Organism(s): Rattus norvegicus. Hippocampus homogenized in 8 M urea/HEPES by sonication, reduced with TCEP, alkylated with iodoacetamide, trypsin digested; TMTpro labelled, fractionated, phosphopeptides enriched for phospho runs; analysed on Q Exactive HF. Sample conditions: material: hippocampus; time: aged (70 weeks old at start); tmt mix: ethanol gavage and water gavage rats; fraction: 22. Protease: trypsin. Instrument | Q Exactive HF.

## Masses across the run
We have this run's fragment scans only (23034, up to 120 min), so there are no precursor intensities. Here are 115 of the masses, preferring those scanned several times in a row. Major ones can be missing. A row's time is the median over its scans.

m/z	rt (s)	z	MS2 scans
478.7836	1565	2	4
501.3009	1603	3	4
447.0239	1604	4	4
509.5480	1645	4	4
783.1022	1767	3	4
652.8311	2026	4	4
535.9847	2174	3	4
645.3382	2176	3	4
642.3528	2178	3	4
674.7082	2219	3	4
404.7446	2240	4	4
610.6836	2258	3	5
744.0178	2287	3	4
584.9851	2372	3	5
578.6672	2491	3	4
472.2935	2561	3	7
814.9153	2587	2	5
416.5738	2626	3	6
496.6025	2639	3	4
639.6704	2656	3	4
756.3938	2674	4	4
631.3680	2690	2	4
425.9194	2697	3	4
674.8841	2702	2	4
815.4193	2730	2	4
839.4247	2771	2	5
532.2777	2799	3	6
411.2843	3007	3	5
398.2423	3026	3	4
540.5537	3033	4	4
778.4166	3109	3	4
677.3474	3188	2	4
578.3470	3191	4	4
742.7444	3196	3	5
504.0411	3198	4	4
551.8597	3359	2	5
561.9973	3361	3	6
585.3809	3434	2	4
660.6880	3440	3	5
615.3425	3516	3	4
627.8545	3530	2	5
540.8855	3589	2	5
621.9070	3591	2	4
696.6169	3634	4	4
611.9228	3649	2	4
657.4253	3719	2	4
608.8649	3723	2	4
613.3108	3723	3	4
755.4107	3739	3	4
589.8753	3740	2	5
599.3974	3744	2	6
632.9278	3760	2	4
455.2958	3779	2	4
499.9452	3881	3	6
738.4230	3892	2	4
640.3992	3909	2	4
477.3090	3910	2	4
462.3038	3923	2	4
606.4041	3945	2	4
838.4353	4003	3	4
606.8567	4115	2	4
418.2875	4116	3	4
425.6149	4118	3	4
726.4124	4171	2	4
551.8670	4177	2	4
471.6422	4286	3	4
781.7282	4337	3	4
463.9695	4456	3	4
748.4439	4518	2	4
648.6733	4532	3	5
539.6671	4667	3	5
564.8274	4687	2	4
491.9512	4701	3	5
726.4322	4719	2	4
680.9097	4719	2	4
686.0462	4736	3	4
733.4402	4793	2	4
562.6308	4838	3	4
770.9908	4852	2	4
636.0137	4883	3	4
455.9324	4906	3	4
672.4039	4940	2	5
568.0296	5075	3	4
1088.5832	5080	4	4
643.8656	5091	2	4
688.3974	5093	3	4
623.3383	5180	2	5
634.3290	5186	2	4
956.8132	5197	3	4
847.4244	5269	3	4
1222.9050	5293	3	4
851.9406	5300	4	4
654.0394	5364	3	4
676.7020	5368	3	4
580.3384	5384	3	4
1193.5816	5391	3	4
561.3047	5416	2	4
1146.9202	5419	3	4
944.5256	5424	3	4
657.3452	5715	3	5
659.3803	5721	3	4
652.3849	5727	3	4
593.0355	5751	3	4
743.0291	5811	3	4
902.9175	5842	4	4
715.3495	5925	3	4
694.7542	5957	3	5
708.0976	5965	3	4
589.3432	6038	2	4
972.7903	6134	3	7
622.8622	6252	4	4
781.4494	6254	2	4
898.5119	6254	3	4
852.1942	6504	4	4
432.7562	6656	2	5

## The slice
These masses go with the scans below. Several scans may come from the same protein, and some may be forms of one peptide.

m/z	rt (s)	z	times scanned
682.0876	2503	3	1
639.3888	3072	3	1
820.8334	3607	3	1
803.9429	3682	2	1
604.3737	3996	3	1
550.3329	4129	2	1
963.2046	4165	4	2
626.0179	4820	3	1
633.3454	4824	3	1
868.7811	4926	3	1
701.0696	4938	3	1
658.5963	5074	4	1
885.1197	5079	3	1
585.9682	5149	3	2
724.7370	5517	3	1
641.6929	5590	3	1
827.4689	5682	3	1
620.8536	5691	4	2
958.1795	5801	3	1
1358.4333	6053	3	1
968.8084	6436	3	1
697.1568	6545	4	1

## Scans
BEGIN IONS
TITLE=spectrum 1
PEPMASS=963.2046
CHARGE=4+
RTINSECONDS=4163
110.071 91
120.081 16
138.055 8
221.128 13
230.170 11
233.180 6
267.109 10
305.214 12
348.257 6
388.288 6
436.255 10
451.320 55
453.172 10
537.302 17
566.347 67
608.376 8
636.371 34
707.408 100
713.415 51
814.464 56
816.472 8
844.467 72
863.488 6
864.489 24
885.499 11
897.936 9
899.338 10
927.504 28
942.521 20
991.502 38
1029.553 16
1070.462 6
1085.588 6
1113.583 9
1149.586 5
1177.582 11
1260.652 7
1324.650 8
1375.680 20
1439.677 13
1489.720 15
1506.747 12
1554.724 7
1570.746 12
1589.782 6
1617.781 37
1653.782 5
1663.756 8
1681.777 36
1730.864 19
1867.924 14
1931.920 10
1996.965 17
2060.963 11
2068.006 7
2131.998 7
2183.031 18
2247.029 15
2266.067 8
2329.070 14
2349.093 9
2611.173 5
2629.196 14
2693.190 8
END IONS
What it could be:
1. [TMTpro]-MTVAHM[Oxidation]WFDNQIHEADTTEDQSGATFDK[TMTpro] | 99%
Fragment assignments: 707.408: b4, 110.071: imm(H), 844.467: b5, 566.347: y2, 814.464: y4, 451.320: y1, 713.415: y3, 991.502: b6, 1617.781: b11-CH4SO, 1681.777: b11, 636.371: b3, 927.504: b6-CH4SO, 942.521: y6, 1375.680: b9-CH4SO, 1730.864: b12-CH4SO, 2183.031: b16-CH4SO, 537.302: b2, 1996.965: b14-CH4SO, 1029.553: y7, 120.081: imm(F), 2247.029: b16, 1489.720: b10-CH4SO, 2629.196: b20-CH4SO, 1867.924: b13-CH4SO, 1439.677: b9, 305.214: whole tag, 2060.963: b14, 885.499: y5, 1177.582: b7, 1931.920: b13, 436.255: b1, 267.109: internal HE, 453.172: internal HEAD, 897.936: b12++, 1113.583: b7-CH4SO, 2693.190: b20, 1663.756: b11-H2O, 1324.650: b8, 816.472: a5, 608.376: a3, 2131.998: b15, 2068.006: b15-CH4SO, 1260.652: b8-CH4SO, 1149.586: a7, 1653.782: a11

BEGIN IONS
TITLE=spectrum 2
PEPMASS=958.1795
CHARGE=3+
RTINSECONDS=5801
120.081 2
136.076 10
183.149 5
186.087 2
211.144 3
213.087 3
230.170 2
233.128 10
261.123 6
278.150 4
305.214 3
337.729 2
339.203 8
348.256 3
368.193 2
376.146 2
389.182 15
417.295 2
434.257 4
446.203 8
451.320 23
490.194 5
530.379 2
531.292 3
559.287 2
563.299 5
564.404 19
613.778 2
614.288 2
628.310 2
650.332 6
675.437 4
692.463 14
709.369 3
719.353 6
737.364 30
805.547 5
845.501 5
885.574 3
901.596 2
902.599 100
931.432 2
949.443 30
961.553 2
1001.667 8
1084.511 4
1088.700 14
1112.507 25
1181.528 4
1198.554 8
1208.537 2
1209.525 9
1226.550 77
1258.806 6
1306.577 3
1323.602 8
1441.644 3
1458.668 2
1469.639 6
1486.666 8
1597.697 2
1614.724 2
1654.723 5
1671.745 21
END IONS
What it could be:
1. [TMTpro]-EESSPDYNPYQGISVPLQLK[TMTpro] | 99%
Fragment assignments: 902.599: y5, 1226.550: b8, 949.443: b6, 737.364: b4, 1112.507: b7, 451.320: y1, 1671.745: b12, 564.404: y2, 389.182: internal PYQ, 692.463: y3, 1088.700: y7, 136.076: imm(Y), 233.128: internal PY-CO, 1209.525: b8-NH3, 1001.667: y6, 1323.602: b9, 446.203: internal PYQG, 339.203: internal PLQ, 1486.666: b10, 1198.554: a8, 650.332: b3, 1469.639: b10-NH3, 1258.806: y9, 261.123: internal PY, 719.353: b4-H2O, 490.194: internal PDYN, 805.547: y4, 563.299: b2, 183.149: internal PL-CO, 1654.723: b12-NH3, 675.437: y3-NH3, 1084.511: a7, 434.257: b1, 211.144: internal PL, 885.574: y5-NH3, 213.087: internal PD, 709.369: a4, 305.214: whole tag, 1306.577: b9-NH3, 1208.537: b8-H2O, 1597.697: b11-NH3, 1614.724: b11, 1458.668: a10, 559.287: internal PYQGI, 931.432: b6-H2O, 186.087: internal QG

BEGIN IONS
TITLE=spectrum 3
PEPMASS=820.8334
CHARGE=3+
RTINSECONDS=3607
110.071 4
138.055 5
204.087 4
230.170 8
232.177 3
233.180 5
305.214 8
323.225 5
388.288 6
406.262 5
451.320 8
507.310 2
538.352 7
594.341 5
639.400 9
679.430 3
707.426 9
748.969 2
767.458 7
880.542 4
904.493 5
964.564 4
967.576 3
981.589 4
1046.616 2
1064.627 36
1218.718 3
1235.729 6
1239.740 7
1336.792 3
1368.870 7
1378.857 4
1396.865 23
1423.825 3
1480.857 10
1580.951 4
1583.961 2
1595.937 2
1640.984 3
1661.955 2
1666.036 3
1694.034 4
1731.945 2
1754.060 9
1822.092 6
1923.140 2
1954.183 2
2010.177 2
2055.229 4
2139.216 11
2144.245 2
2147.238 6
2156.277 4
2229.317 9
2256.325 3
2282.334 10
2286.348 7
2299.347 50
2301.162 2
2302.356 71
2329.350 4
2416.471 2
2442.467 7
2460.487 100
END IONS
What it could be:
1. [TMTpro]-TTSLLGSK[TMTpro]PSLQTSK[TMTpro] | 99%
Fragment assignments: 2460.487: precursor, 1064.627: y7, 1396.865: b8, 639.400: y3, 1754.060: y11, 707.426: b4, 451.320: y1, 305.214: whole tag, 767.458: y4, 1368.870: a8, 538.352: y2, 1822.092: b12, 594.341: b3, 406.262: b1, 1694.034: b11, 964.564: b7, 1580.951: b10, 2055.229: y14, 1378.857: b8-H2O, 880.542: y5, 1640.984: y10, 679.430: a4, 1666.036: a11, 967.576: y6, 1923.140: b13, 1954.183: y13, 1583.961: y9, 748.969: y8++, 1046.616: y7-H2O, 507.310: b2, 2010.177: b14

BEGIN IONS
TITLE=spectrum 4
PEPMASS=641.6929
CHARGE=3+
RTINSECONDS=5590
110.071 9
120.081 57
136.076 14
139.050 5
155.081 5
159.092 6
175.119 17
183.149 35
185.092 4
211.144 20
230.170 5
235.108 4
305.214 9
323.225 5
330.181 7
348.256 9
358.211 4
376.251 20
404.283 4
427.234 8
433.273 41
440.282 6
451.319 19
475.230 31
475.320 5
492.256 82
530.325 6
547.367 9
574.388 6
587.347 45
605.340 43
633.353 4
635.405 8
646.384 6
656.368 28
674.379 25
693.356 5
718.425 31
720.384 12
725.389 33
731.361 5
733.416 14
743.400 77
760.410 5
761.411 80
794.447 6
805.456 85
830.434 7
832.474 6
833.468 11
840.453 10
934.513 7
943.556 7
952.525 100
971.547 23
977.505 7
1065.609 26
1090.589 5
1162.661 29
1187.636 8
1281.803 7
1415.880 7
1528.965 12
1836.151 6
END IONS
What it could be:
1. [TMTpro]-AGPGSSPLFSLLPGYR | 99%
Fragment assignments: 952.525: y8, 805.456: y7, 492.256: y4, 761.411: b6, 743.400: b6-H2O, 120.081: imm(F), 587.347: b4, 605.340: y5, 433.273: b2, 183.149: internal PL-CO, 475.230: y4-NH3, 718.425: y6, 1162.661: y10, 656.368: b5-H2O, 1065.609: y9, 674.379: b5, 971.547: b8, 211.144: internal PL, 376.251: b1, 175.119: y1, 733.416: a6, 136.076: imm(Y), 840.453: b7-H2O, 348.256: a1, 305.214: whole tag, 1187.636: b10-H2O, 934.513: y8-H2O, 943.556: a8, 530.325: b3, 646.384: a5, 155.081: internal GP, 185.092: internal SP, 235.108: internal FS, 358.211: internal PLF

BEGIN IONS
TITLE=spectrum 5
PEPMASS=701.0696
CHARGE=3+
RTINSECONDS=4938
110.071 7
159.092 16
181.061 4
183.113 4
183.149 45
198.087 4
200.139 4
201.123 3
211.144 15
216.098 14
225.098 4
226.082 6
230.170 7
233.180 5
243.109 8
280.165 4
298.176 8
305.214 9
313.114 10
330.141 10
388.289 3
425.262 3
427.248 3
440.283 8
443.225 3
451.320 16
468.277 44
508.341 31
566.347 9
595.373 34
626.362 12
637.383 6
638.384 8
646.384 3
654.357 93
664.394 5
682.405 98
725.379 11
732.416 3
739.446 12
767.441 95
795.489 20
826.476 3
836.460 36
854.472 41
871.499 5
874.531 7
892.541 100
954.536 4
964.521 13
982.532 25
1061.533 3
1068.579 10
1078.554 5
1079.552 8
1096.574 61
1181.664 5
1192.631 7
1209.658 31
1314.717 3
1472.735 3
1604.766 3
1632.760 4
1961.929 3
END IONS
What it could be:
1. [TMTpro]-YWLSQNLPISSGK[TMTpro] | 99%
Fragment assignments: 892.541: y6, 682.405: y4, 767.441: b3, 654.357: b2, 1096.574: b6, 183.149: internal LP-CO, 468.277: b1, 854.472: b4, 836.460: b4-H2O, 595.373: y3, 508.341: y2, 1209.658: b7, 982.532: b5, 795.489: y5, 159.092: imm(W), 451.320: y1, 211.144: internal LP, 216.098: internal SQ, 964.521: b5-H2O, 739.446: a3, 626.362: a2, 330.141: internal SQN, 1068.579: a6, 305.214: whole tag, 440.283: a1, 243.109: internal QN, 298.176: internal PIS, 1079.552: b6-NH3, 1192.631: b7-NH3, 874.531: y6-H2O, 1181.664: a7, 664.394: y4-H2O, 1078.554: b6-H2O, 183.113: internal LS-H2O, 280.165: internal PIS-H2O, 198.087: internal SQ-H2O, 954.536: a5, 201.123: internal LS, 443.225: internal LSQN, 826.476: a4

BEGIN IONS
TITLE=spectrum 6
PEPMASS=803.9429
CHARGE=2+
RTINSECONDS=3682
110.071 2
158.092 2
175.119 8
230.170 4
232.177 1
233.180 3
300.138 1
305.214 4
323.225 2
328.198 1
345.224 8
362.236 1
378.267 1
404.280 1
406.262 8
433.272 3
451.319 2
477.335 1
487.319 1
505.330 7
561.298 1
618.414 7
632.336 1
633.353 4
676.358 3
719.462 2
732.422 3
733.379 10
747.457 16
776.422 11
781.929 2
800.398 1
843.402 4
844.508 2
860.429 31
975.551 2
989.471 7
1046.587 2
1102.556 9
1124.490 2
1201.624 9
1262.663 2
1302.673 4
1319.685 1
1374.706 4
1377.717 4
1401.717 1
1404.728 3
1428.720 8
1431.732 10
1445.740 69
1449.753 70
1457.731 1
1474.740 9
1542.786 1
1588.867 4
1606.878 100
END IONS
What it could be:
1. [TMTpro]-TVIEPMASEGLR | 99%
Fragment assignments: 1606.878: precursor, 860.429: y8, 747.457: b4, 1201.624: y11, 1102.556: y10, 175.119: y1, 406.262: b1, 345.224: y3, 989.471: y9, 505.330: b2, 618.414: b3, 305.214: whole tag, 843.402: y8-NH3, 844.508: b5, 975.551: b6, 1046.587: b7, 158.092: y1-NH3, 1262.663: b9, 719.462: a4, 561.298: y5, 632.336: y6, 477.335: a2, 378.267: a1, 328.198: y3-NH3, 300.138: internal PMA, 487.319: b2-H2O, 1319.685: b10

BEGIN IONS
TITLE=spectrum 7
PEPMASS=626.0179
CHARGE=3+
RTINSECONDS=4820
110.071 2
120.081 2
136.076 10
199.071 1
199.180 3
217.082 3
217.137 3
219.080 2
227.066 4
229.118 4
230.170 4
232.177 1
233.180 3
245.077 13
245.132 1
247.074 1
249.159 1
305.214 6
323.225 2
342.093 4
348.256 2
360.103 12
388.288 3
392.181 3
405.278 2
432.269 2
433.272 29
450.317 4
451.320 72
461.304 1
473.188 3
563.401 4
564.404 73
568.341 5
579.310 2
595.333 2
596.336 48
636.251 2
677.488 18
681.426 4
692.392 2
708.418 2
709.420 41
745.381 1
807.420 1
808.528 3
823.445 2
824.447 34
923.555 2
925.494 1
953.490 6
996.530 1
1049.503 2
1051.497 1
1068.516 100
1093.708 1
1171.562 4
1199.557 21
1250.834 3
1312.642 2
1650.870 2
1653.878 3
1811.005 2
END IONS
What it could be:
1. [TMTpro]-QYLDEDMLLK[TMTpro] | 99%
Fragment assignments: 1068.516: b6, 564.404: y2, 451.320: y1, 596.336: b2, 709.420: b3, 824.447: b4, 433.272: b1, 1199.557: b7, 677.488: y3, 245.077: internal DE, 360.103: internal DED, 136.076: imm(Y), 305.214: whole tag, 953.490: b5, 568.341: a2, 229.118: internal LD, 1171.562: a7, 227.066: internal DE-H2O, 681.426: a3, 342.093: internal DED-H2O, 217.082: internal DE-CO, 217.137: internal ML-CO, 473.188: internal LDED, 808.528: y4, 392.181: internal YLD, 405.278: a1, 219.080: internal DM-CO, 579.310: b2-NH3, 923.555: y5, 692.392: b3-NH3, 1312.642: b8, 807.420: b4-NH3, 1051.497: b6-NH3, 247.074: internal DM, 245.132: internal ML, 925.494: a5

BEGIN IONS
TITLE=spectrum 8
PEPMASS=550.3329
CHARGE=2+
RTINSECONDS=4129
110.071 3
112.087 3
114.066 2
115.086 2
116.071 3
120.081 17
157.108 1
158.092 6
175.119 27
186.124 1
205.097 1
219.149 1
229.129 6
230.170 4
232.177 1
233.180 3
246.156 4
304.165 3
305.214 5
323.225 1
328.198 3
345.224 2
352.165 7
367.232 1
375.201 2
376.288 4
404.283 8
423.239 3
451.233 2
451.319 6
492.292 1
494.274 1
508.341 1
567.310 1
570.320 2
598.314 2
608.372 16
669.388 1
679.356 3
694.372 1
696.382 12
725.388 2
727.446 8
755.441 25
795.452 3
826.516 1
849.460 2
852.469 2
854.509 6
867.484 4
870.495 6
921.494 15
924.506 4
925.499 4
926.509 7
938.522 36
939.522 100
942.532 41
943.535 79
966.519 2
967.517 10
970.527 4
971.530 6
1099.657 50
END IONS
What it could be:
1. [TMTpro]-VFGFVAR | 98%
Fragment assignments: 1099.657: precursor, 175.119: y1, 755.441: b4, 120.081: imm(F), 608.372: b3, 696.382: y6, 404.283: b1, 727.446: a4, 352.165: internal FGF, 158.092: y1-NH3, 229.129: y2-NH3, 854.509: b5, 305.214: whole tag, 376.288: a1, 246.156: y2, 679.356: y6-NH3, 328.198: y3-NH3, 112.087: imm(R-NH3), 304.165: internal GFV, 451.233: internal FGFV, 345.224: y3, 375.201: internal GFVA, 157.108: y1-H2O, 826.516: a5, 492.292: y4

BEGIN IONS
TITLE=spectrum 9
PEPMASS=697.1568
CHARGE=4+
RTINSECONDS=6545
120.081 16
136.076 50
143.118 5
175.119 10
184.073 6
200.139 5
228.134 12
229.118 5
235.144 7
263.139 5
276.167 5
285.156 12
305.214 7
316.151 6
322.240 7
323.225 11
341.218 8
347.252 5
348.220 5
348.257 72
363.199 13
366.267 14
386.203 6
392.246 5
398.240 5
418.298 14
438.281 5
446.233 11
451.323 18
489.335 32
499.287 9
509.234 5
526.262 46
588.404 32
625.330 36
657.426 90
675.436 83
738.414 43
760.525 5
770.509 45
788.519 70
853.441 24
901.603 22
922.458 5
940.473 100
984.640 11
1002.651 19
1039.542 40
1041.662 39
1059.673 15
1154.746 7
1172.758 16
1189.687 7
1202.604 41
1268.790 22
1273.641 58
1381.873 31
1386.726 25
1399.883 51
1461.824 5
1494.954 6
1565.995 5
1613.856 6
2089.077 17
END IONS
What it could be:
1. [TMTpro]-LAVSILTGINLLAYVSDLVYSTR | 99%
Fragment assignments: 940.473: y8, 657.426: b4-H2O, 675.436: b4, 788.519: b5, 1273.641: y11, 1399.883: b11, 136.076: imm(Y), 526.262: y4, 770.509: b5-H2O, 738.414: y6, 1202.604: y10, 1039.542: y9, 1041.662: b8-H2O, 625.330: y5, 489.335: b2, 588.404: b3, 1381.873: b11-H2O, 1386.726: y12, 853.441: y7, 901.603: b6, 1268.790: b10-H2O, 1002.651: b7, 1172.758: b9, 1059.673: b8, 418.298: b1, 363.199: y3, 228.134: internal IN, 285.156: internal GIN, 984.640: b7-H2O, 175.119: y1, 341.218: internal INL, 305.214: whole tag, 1154.746: b9-H2O, 235.144: internal YV-CO, 1494.954: b12-H2O, 386.203: internal TGIN, 316.151: internal SDL, 1613.856: y14, 200.139: internal IN-CO, 760.525: a5, 276.167: y2, 509.234: y4-NH3, 1565.995: b13-H2O, 229.118: internal DL, 398.240: internal GINL, 922.458: y8-H2O, 263.139: internal YV

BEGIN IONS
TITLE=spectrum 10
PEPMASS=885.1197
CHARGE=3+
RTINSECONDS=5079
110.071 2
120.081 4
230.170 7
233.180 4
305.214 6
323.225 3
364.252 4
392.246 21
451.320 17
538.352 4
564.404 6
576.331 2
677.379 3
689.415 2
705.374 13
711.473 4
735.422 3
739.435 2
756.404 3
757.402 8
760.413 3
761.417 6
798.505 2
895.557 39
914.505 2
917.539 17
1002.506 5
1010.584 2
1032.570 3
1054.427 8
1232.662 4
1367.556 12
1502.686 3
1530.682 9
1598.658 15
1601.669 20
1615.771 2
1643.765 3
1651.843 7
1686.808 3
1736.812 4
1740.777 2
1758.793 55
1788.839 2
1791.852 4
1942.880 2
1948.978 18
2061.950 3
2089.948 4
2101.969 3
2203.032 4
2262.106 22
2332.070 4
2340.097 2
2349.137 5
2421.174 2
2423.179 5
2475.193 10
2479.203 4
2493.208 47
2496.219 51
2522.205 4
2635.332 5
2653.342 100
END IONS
What it could be: unidentified

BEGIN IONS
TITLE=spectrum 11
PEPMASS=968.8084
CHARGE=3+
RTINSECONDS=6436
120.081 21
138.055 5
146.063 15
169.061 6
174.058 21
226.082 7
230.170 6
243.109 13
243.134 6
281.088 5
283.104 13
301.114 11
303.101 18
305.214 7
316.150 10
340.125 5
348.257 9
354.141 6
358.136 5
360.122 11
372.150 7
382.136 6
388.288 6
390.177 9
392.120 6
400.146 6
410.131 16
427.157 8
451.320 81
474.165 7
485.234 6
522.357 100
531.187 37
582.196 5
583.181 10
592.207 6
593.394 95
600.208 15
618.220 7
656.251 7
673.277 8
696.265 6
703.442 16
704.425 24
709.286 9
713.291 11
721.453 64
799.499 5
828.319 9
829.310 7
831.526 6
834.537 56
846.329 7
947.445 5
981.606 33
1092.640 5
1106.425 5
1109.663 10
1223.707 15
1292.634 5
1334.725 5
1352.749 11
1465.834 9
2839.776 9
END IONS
What it could be:
1. [Acetyl]-MEGNGSIDMFSEVLENQFLQAAK[TMTpro] | 99%
Fragment assignments: 522.357: y2, 593.394: y3, 451.320: y1, 721.453: y4, 834.537: y5, 531.187: b5, 981.606: y6, 704.425: y4-NH3, 174.058: b1, 120.081: imm(F), 303.101: b2, 703.442: y4-H2O, 146.063: a1, 1223.707: y8, 600.208: b6-H2O, 243.109: internal NQ, 283.104: internal EGN-H2O, 1352.749: y9, 360.122: b3, 301.114: internal EGN, 713.291: b7-H2O, 316.150: internal SID, 1109.663: y7, 828.319: b8-H2O, 1465.834: y10, 390.177: internal NQF, 305.214: whole tag, 618.220: b6, 372.150: internal ENQ, 474.165: b4, 829.310: b8-NH3, 846.329: b8, 485.234: internal LENQ, 354.141: internal ENQ-H2O, 243.134: internal LE, 358.136: internal EGNG, 1106.425: b10-H2O, 1092.640: y7-NH3

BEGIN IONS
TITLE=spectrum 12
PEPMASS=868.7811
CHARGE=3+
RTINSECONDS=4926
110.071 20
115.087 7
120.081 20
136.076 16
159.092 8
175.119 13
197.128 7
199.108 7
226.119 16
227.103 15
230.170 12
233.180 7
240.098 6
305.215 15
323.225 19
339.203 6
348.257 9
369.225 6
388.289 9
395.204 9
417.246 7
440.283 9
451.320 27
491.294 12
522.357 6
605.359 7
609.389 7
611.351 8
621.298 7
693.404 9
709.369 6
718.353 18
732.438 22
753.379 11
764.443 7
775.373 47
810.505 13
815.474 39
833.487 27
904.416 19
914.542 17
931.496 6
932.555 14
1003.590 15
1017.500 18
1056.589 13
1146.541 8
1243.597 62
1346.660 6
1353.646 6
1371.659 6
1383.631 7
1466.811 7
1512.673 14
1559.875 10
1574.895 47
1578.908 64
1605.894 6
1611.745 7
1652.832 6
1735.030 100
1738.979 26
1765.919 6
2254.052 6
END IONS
What it could be:
1. [TMTpro]-WQLTVATEQPELEGPPEGYR | 99%
Fragment assignments: 1243.597: y11, 775.373: y7, 815.474: b4-H2O, 833.487: b4, 732.438: b3, 904.416: y8, 718.353: y6, 1017.500: y9, 914.542: b5-H2O, 136.076: imm(Y), 305.215: whole tag, 1003.590: b6, 932.555: b5, 175.119: y1, 491.294: b1, 395.204: y3, 1146.541: y10, 159.092: imm(W), 621.298: y5, 1371.659: y12, 1353.646: y12-H2O

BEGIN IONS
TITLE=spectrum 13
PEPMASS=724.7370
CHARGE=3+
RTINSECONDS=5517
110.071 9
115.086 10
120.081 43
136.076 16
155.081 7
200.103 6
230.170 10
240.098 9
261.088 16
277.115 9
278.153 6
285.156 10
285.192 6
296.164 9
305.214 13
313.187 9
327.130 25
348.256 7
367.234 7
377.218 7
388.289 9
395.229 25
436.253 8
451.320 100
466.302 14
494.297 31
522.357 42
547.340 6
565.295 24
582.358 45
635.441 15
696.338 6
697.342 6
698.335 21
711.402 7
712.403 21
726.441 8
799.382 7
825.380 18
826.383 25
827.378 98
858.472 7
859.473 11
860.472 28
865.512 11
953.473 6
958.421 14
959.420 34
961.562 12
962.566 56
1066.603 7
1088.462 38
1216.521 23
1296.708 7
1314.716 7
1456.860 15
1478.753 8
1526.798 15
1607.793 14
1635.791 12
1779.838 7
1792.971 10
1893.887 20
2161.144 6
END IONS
What it could be: no peptide assigned

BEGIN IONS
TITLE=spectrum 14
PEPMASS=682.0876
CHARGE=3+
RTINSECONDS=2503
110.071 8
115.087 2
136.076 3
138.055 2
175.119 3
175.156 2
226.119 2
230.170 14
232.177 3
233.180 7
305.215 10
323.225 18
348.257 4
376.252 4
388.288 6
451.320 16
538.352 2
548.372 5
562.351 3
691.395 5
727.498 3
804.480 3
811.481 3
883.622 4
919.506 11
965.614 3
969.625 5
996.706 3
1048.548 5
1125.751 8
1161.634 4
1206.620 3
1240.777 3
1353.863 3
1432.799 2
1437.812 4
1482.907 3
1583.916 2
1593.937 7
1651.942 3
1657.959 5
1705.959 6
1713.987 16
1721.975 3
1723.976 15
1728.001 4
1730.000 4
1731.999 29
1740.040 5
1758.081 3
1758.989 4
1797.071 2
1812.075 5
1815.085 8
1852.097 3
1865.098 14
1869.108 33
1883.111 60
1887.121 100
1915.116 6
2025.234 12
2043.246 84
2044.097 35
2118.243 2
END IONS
What it could be:
1. EK[TMTpro]ELDELK[TMTpro]K[TMTpro] | 90%
Fragment assignments: 451.320: y1, 919.506: b5, 305.215: whole tag, 1125.751: y4, 1593.937: b8, 1048.548: b6, 691.395: b3, 883.622: y2, 1161.634: b7, 996.706: y3, 562.351: b2, 1240.777: y5, 1482.907: y7, 1353.863: y6, 804.480: b4

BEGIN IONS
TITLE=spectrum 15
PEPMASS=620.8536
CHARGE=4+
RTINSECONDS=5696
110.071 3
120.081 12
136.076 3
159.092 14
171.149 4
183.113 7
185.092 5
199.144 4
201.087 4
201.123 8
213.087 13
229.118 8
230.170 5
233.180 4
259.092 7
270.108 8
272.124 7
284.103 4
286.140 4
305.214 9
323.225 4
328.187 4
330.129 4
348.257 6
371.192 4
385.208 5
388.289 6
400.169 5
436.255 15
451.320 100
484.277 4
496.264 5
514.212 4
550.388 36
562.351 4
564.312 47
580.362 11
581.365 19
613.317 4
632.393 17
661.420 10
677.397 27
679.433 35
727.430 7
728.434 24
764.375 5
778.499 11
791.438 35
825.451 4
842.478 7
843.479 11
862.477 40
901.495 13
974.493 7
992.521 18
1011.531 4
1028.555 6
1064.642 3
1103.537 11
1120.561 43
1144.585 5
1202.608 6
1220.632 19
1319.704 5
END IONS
What it could be:
1. [TMTpro]-MQINAEEVVVGDLVEVK[TMTpro] | 99%
Fragment assignments: 451.320: y1, 564.312: b2, 1120.561: b7, 862.477: b5, 550.388: y2, 791.438: b4, 679.433: y3, 677.397: b3, 436.255: b1, 1103.537: b7-NH3, 778.499: y4, 661.420: y3-H2O, 305.214: whole tag, 229.118: internal EV, 201.123: internal EV-CO, 974.493: b6-NH3, 272.124: internal VGD, 259.092: internal EE, 1202.608: b8-NH3, 385.208: internal VGDL, 199.144: internal VV, 171.149: internal VV-CO, 330.129: internal AEE, 201.087: internal AE, 371.192: internal VVGD, 328.187: internal EVV, 286.140: internal GDL

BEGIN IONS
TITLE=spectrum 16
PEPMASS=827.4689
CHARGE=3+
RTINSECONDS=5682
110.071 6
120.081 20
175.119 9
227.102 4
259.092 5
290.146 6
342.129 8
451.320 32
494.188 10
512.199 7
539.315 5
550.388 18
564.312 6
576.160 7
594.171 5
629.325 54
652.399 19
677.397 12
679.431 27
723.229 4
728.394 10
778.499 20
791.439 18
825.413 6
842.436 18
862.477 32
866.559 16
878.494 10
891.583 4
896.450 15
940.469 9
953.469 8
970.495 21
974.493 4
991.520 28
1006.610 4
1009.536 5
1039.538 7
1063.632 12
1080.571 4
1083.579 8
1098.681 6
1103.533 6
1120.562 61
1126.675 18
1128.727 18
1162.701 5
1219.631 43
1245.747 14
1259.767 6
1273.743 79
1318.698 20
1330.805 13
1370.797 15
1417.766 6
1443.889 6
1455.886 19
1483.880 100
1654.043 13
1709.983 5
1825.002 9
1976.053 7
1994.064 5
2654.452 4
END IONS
Same neutral mass as scan 15, in a different charge state and at about the same time. Shared peaks include scan 15's b3, b4, b5, b7, y1, y2, y3 and y4.
What it could be:
1. [TMTpro]-MQINAEEVVVGDLVEVK[TMTpro] | 99%
Fragment assignments: 1120.562: b7, 1219.631: b8, 451.320: y1, 862.477: b5, 991.520: b6, 679.431: y3, 778.499: y4, 1318.698: b9, 550.388: y2, 791.439: b4, 677.397: b3, 1063.632: y7, 564.312: b2, 1103.533: b7-NH3, 1417.766: b10, 1162.701: y8, 1006.610: y6, 974.493: b6-NH3, 891.583: y5

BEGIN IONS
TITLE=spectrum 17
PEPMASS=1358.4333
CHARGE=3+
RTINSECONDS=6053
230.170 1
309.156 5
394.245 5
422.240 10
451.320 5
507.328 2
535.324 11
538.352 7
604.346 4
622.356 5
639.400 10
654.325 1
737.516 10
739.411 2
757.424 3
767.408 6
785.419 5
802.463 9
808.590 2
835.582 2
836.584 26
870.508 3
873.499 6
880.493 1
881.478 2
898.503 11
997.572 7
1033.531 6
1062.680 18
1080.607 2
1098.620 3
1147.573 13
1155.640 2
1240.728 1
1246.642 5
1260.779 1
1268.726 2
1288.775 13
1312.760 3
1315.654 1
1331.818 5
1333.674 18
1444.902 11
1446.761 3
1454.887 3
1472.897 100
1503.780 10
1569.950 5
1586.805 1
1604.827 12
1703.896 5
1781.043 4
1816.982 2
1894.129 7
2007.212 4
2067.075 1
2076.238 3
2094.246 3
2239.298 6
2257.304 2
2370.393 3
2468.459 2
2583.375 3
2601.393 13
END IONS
What it could be:
1. [TMTpro]-K[TMTpro]VPEPEAIPPNILSYLVTGISVNC[Carbamidomethyl]AYTSK[TMTpro] | 99%
Fragment assignments: 1472.897: b8, 836.584: b2, 1333.674: y9, 1062.680: b4, 1147.573: y7, 2601.393: y21, 1288.775: b6, 1604.827: y12, 1444.902: a8, 535.324: internal PPNIL, 737.516: b1, 1503.780: y11, 639.400: y3, 422.240: internal IPPN, 802.463: y4, 538.352: y2, 1894.129: b12, 873.499: y5, 1033.531: y6, 2239.298: b15-H2O, 451.320: y1, 622.356: internal PPNILS, 1246.642: y8, 1703.896: y13, 309.156: internal PPN, 1569.950: b9, 2007.212: b13, 1781.043: b11, 2370.393: b16, 1446.761: y10, 2076.238: b14-H2O, 1454.887: b8-H2O, 2094.246: b14, 2583.375: y21-H2O, 1816.982: y14, 2257.304: b15, 808.590: a2, 1586.805: y12-H2O, 1315.654: y9-H2O, 1260.779: a6, 2067.075: y16

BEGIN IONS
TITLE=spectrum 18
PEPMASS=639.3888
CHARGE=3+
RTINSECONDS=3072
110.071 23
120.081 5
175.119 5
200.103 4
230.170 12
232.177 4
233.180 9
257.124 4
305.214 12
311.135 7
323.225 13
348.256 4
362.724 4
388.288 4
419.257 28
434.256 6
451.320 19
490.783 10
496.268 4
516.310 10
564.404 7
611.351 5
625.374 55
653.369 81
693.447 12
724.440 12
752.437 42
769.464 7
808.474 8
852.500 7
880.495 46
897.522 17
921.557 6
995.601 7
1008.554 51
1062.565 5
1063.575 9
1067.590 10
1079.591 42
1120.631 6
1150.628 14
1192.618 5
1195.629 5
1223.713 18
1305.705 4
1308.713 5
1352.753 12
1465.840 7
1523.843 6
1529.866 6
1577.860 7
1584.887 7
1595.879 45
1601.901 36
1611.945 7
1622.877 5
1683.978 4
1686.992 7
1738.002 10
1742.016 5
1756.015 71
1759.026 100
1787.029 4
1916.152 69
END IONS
Compared with scan 14, the neutral mass is about 128.10 Da lighter. Shared peaks include that scan's y1. Shifted by that mass: that scan's b2 to 434.256 (b1 here), b8 to 1465.840 (b7 here).
What it could be:
1. [TMTpro]-EK[TMTpro]ELDELK[TMTpro] | 90%
Fragment assignments: 1916.152: precursor, 451.320: y1, 1223.713: b5, 305.214: whole tag, 1352.753: b6, 693.447: y3, 808.474: y4, 1465.840: b7, 995.601: b3, 564.404: y2, 921.557: y5, 434.256: b1

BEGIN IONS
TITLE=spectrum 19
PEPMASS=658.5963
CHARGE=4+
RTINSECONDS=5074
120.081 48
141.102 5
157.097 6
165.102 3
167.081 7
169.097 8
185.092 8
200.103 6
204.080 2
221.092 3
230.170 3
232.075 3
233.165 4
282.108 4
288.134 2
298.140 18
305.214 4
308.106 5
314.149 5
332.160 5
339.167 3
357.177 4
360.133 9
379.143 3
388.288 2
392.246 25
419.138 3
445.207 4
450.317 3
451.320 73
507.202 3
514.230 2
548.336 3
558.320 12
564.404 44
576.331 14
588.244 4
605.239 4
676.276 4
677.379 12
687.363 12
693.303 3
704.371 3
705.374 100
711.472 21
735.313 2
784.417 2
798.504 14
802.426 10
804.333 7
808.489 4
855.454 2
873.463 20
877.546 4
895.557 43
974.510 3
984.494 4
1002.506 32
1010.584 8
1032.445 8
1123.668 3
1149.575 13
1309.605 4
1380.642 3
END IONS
What it could be:
1. [TMTpro]-SPSEPAEFC[Carbamidomethyl]AQLDPSFIK[TMTpro] | 99%
Fragment assignments: 705.374: b4, 451.320: y1, 120.081: imm(F), 564.404: y2, 895.557: y5, 1002.506: b7, 392.246: b1, 711.472: y3, 873.463: b6, 298.140: internal EPA, 798.504: y4, 576.331: b3, 1149.575: b8, 677.379: a4, 687.363: b4-H2O, 558.320: b3-H2O, 802.426: b5, 360.133: internal C[Carbamidomethyl]AQ, 169.097: internal PA, 185.092: internal PS, 1010.584: y6, 167.081: internal PS-H2O, 200.103: internal AQ, 157.097: internal PS-CO, 314.149: internal PSF-H2O, 141.102: internal PA-CO, 308.106: internal FC[Carbamidomethyl], 332.160: internal PSF, 676.276: internal PAEFC[Carbamidomethyl]A, 305.214: whole tag, 605.239: internal PAEFC[Carbamidomethyl], 877.546: y5-H2O, 984.494: b7-H2O, 357.177: internal QLD, 445.207: internal PAEF, 1309.605: b9, 232.075: internal C[Carbamidomethyl]A, 1380.642: b10, 507.202: internal FC[Carbamidomethyl]AQ, 974.510: a7, 379.143: internal FC[Carbamidomethyl]A, 548.336: a3, 1123.668: y7, 204.080: internal C[Carbamidomethyl]A-CO, 855.454: b6-H2O, 784.417: b5-H2O

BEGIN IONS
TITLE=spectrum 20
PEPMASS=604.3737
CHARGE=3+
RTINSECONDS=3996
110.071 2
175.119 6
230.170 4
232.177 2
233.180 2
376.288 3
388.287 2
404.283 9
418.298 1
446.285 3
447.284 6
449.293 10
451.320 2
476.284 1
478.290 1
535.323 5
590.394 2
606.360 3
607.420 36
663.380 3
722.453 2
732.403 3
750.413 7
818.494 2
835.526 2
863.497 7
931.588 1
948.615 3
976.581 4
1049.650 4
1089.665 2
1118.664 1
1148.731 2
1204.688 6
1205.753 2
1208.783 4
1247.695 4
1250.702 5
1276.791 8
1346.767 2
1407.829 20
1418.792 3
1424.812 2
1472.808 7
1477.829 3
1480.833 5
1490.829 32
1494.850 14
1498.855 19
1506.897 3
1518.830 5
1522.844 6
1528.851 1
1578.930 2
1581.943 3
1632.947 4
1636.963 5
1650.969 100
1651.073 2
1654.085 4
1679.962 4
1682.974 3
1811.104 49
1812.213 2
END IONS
What it could be:
1. [TMTpro]-VMAGSLLLDK[TMTpro]R | 99%
Fragment assignments: 1811.104: precursor, 607.420: y2, 1407.829: y10, 404.283: b1, 1276.791: y9, 750.413: b5, 863.497: b6, 1204.688: b9, 175.119: y1, 535.323: b2, 976.581: b7, 376.288: a1, 663.380: b4, 606.360: b3, 732.403: b5-H2O, 948.615: y5, 1205.753: y8, 1148.731: y7, 590.394: y2-NH3, 835.526: y4, 1089.665: b8, 722.453: y3, 931.588: y5-NH3

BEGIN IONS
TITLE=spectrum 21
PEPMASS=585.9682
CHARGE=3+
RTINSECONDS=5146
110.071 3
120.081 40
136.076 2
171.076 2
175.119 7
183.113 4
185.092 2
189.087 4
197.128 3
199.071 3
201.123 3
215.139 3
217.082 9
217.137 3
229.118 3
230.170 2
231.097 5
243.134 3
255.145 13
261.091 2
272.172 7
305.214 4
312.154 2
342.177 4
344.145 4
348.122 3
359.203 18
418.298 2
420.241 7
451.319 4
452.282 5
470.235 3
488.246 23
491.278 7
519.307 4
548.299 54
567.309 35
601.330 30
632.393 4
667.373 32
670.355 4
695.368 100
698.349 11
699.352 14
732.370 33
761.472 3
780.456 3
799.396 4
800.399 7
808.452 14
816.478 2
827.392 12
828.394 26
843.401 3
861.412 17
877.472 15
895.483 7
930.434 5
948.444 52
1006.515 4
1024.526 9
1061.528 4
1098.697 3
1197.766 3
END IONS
What it could be:
1. [TMTpro]-DAGFISEMLESPR | 99%
Fragment assignments: 695.368: b4, 548.299: b3, 948.444: y8, 120.081: imm(F), 732.370: y6, 667.373: a4, 601.330: y5, 488.246: y4, 359.203: y3, 861.412: y7, 877.472: b6-H2O, 808.452: b5, 255.145: y2-NH3, 217.082: internal SE, 1024.526: b7, 272.172: y2, 420.241: b1, 491.278: b2, 895.483: b6, 175.119: y1, 930.434: y8-H2O, 183.113: internal IS-H2O, 342.177: y3-NH3, 1006.515: b7-H2O, 1061.528: y9, 189.087: internal SE-CO, 305.214: whole tag, 843.401: y7-H2O, 201.123: internal IS, 780.456: a5, 470.235: y4-H2O, 348.122: internal SEM, 199.071: internal SE-H2O, 243.134: internal LE, 215.139: internal LE-CO, 261.091: internal EM, 185.092: internal SP

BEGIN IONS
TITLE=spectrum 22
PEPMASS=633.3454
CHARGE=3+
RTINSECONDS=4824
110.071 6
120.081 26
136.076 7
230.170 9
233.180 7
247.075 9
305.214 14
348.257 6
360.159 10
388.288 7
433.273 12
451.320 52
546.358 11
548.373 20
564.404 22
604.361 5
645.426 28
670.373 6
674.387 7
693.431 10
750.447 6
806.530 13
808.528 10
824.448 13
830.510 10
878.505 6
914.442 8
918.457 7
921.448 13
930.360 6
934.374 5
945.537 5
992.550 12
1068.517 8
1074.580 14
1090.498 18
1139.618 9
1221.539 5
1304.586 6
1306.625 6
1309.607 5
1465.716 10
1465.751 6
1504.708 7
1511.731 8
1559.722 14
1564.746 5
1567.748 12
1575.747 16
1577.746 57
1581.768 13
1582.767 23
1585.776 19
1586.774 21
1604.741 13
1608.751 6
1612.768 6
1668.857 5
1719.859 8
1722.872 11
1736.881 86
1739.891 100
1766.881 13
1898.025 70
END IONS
Against scan 7, this peptide measures about 21.98 Da heavier. Recurring here: that scan's b1, b4, y1, y2 and y4. Moved by the same mass: that scan's b6 to 1090.498, b7 to 1221.539, y5 to 945.537.
What it could be:
1. [TMTpro]-QYLDEDMLLK[TMTpro] with a sodium ion in place of a proton (+21.982 Da) (unlocalised) | 90%
Fragment assignments: 1898.025: precursor, 451.320: y1, 564.404: y2, 1090.498: b6, 305.214: whole tag, 1074.580: y6, 824.448: b4, 433.273: b1, 808.528: y4, 136.076: imm(Y), 1465.751: y9, 945.537: y5, 1221.539: b7

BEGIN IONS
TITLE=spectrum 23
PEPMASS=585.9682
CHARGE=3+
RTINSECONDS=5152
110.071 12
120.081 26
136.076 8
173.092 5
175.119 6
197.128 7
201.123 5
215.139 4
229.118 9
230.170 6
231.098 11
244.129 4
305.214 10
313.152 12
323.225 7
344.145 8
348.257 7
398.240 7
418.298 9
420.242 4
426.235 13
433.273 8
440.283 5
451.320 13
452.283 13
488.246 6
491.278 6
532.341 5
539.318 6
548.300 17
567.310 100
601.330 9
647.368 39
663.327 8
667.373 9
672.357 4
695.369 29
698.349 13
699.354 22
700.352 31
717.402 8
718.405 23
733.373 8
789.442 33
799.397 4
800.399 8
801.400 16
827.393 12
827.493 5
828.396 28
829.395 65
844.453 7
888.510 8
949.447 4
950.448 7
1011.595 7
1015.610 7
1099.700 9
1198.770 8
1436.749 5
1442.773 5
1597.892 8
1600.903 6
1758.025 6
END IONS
The same precursor as scan 21 and at about the same time. Recurring here: that scan's b1, b2, b3, b4, y1, y4 and y5.
What it could be:
1. [TMTpro]-DAGFISEMLESPR | 90%
Fragment assignments: 695.369: b4, 120.081: imm(F), 548.300: b3, 305.214: whole tag, 601.330: y5, 667.373: a4, 491.278: b2, 488.246: y4, 175.119: y1, 420.242: b1

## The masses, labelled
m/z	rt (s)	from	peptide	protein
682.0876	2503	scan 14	EK[TMTpro]ELDELK[TMTpro]K[TMTpro]	Atp1a2
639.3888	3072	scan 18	[TMTpro]-EK[TMTpro]ELDELK[TMTpro]	Atp1a2
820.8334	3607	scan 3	[TMTpro]-TTSLLGSK[TMTpro]PSLQTSK[TMTpro]	Lmtk2
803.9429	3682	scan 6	[TMTpro]-TVIEPMASEGLR	Atp2b1
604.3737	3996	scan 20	[TMTpro]-VMAGSLLLDK[TMTpro]R	Cyfip1
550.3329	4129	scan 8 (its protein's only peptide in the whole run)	[TMTpro]-VFGFVAR	Tns3 (rests on one peptide)
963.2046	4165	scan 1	[TMTpro]-MTVAHM[Oxidation]WFDNQIHEADTTEDQSGATFDK[TMTpro]	Atp1a2
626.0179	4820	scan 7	[TMTpro]-QYLDEDMLLK[TMTpro]	Scg2
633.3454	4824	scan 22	[TMTpro]-QYLDEDMLLK[TMTpro] and a sodium ion in place of a proton (+21.982 Da), position not fixed by the fragments	Scg2
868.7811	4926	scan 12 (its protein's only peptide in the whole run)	[TMTpro]-WQLTVATEQPELEGPPEGYR	Ddx21 (rests on one peptide)
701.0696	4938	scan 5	[TMTpro]-YWLSQNLPISSGK[TMTpro]	Mpst
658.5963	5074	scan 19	[TMTpro]-SPSEPAEFC[Carbamidomethyl]AQLDPSFIK[TMTpro]	Mpst
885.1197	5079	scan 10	unknown	-
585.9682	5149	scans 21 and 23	[TMTpro]-DAGFISEMLESPR	Lmtk2
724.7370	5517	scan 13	unknown	-
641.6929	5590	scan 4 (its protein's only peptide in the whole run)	[TMTpro]-AGPGSSPLFSLLPGYR	Smg9 (rests on one peptide)
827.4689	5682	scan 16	[TMTpro]-MQINAEEVVVGDLVEVK[TMTpro]	Atp1a2
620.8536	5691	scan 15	[TMTpro]-MQINAEEVVVGDLVEVK[TMTpro]	Atp1a2
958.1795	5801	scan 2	[TMTpro]-EESSPDYNPYQGISVPLQLK[TMTpro]	Scg2
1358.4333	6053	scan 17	[TMTpro]-K[TMTpro]VPEPEAIPPNILSYLVTGISVNC[Carbamidomethyl]AYTSK[TMTpro]	Atp2b1
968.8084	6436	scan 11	[Acetyl]-MEGNGSIDMFSEVLENQFLQAAK[TMTpro]	Txndc9
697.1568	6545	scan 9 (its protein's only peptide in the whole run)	[TMTpro]-LAVSILTGINLLAYVSDLVYSTR	Myadm (rests on one peptide)

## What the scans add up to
- Scans 1, 14, 15, 16 and 18: 4 peptides of Sodium/potassium-transporting ATPase subunit alpha-2 (Atp1a2, P06686). These scans cover residues 27-35, 176-192 and 384-411 of its 1020 residues.
- Scans 2, 7 and 22: 2 peptides of Secretogranin-2 (Scg2, P10362). These scans cover residues 72-91 and 585-594 of its 619 residues.
- Scans 3, 21 and 23: 2 peptides of Serine/threonine-protein kinase LMTK2 (Lmtk2, D3ZBH5). These scans cover residues 744-756 and 1561-1575 of its 1631 residues.
- Scans 5 and 19: 2 peptides of 3-mercaptopyruvate sulfurtransferase (Mpst, P97532). These scans cover residues 134-164 of its 297 residues.
- Scans 6 and 17: 2 peptides of Plasma membrane calcium-transporting ATPase 1 (Atp2b1, P11505). These scans cover residues 499-527 and 635-646 of its 1220 residues.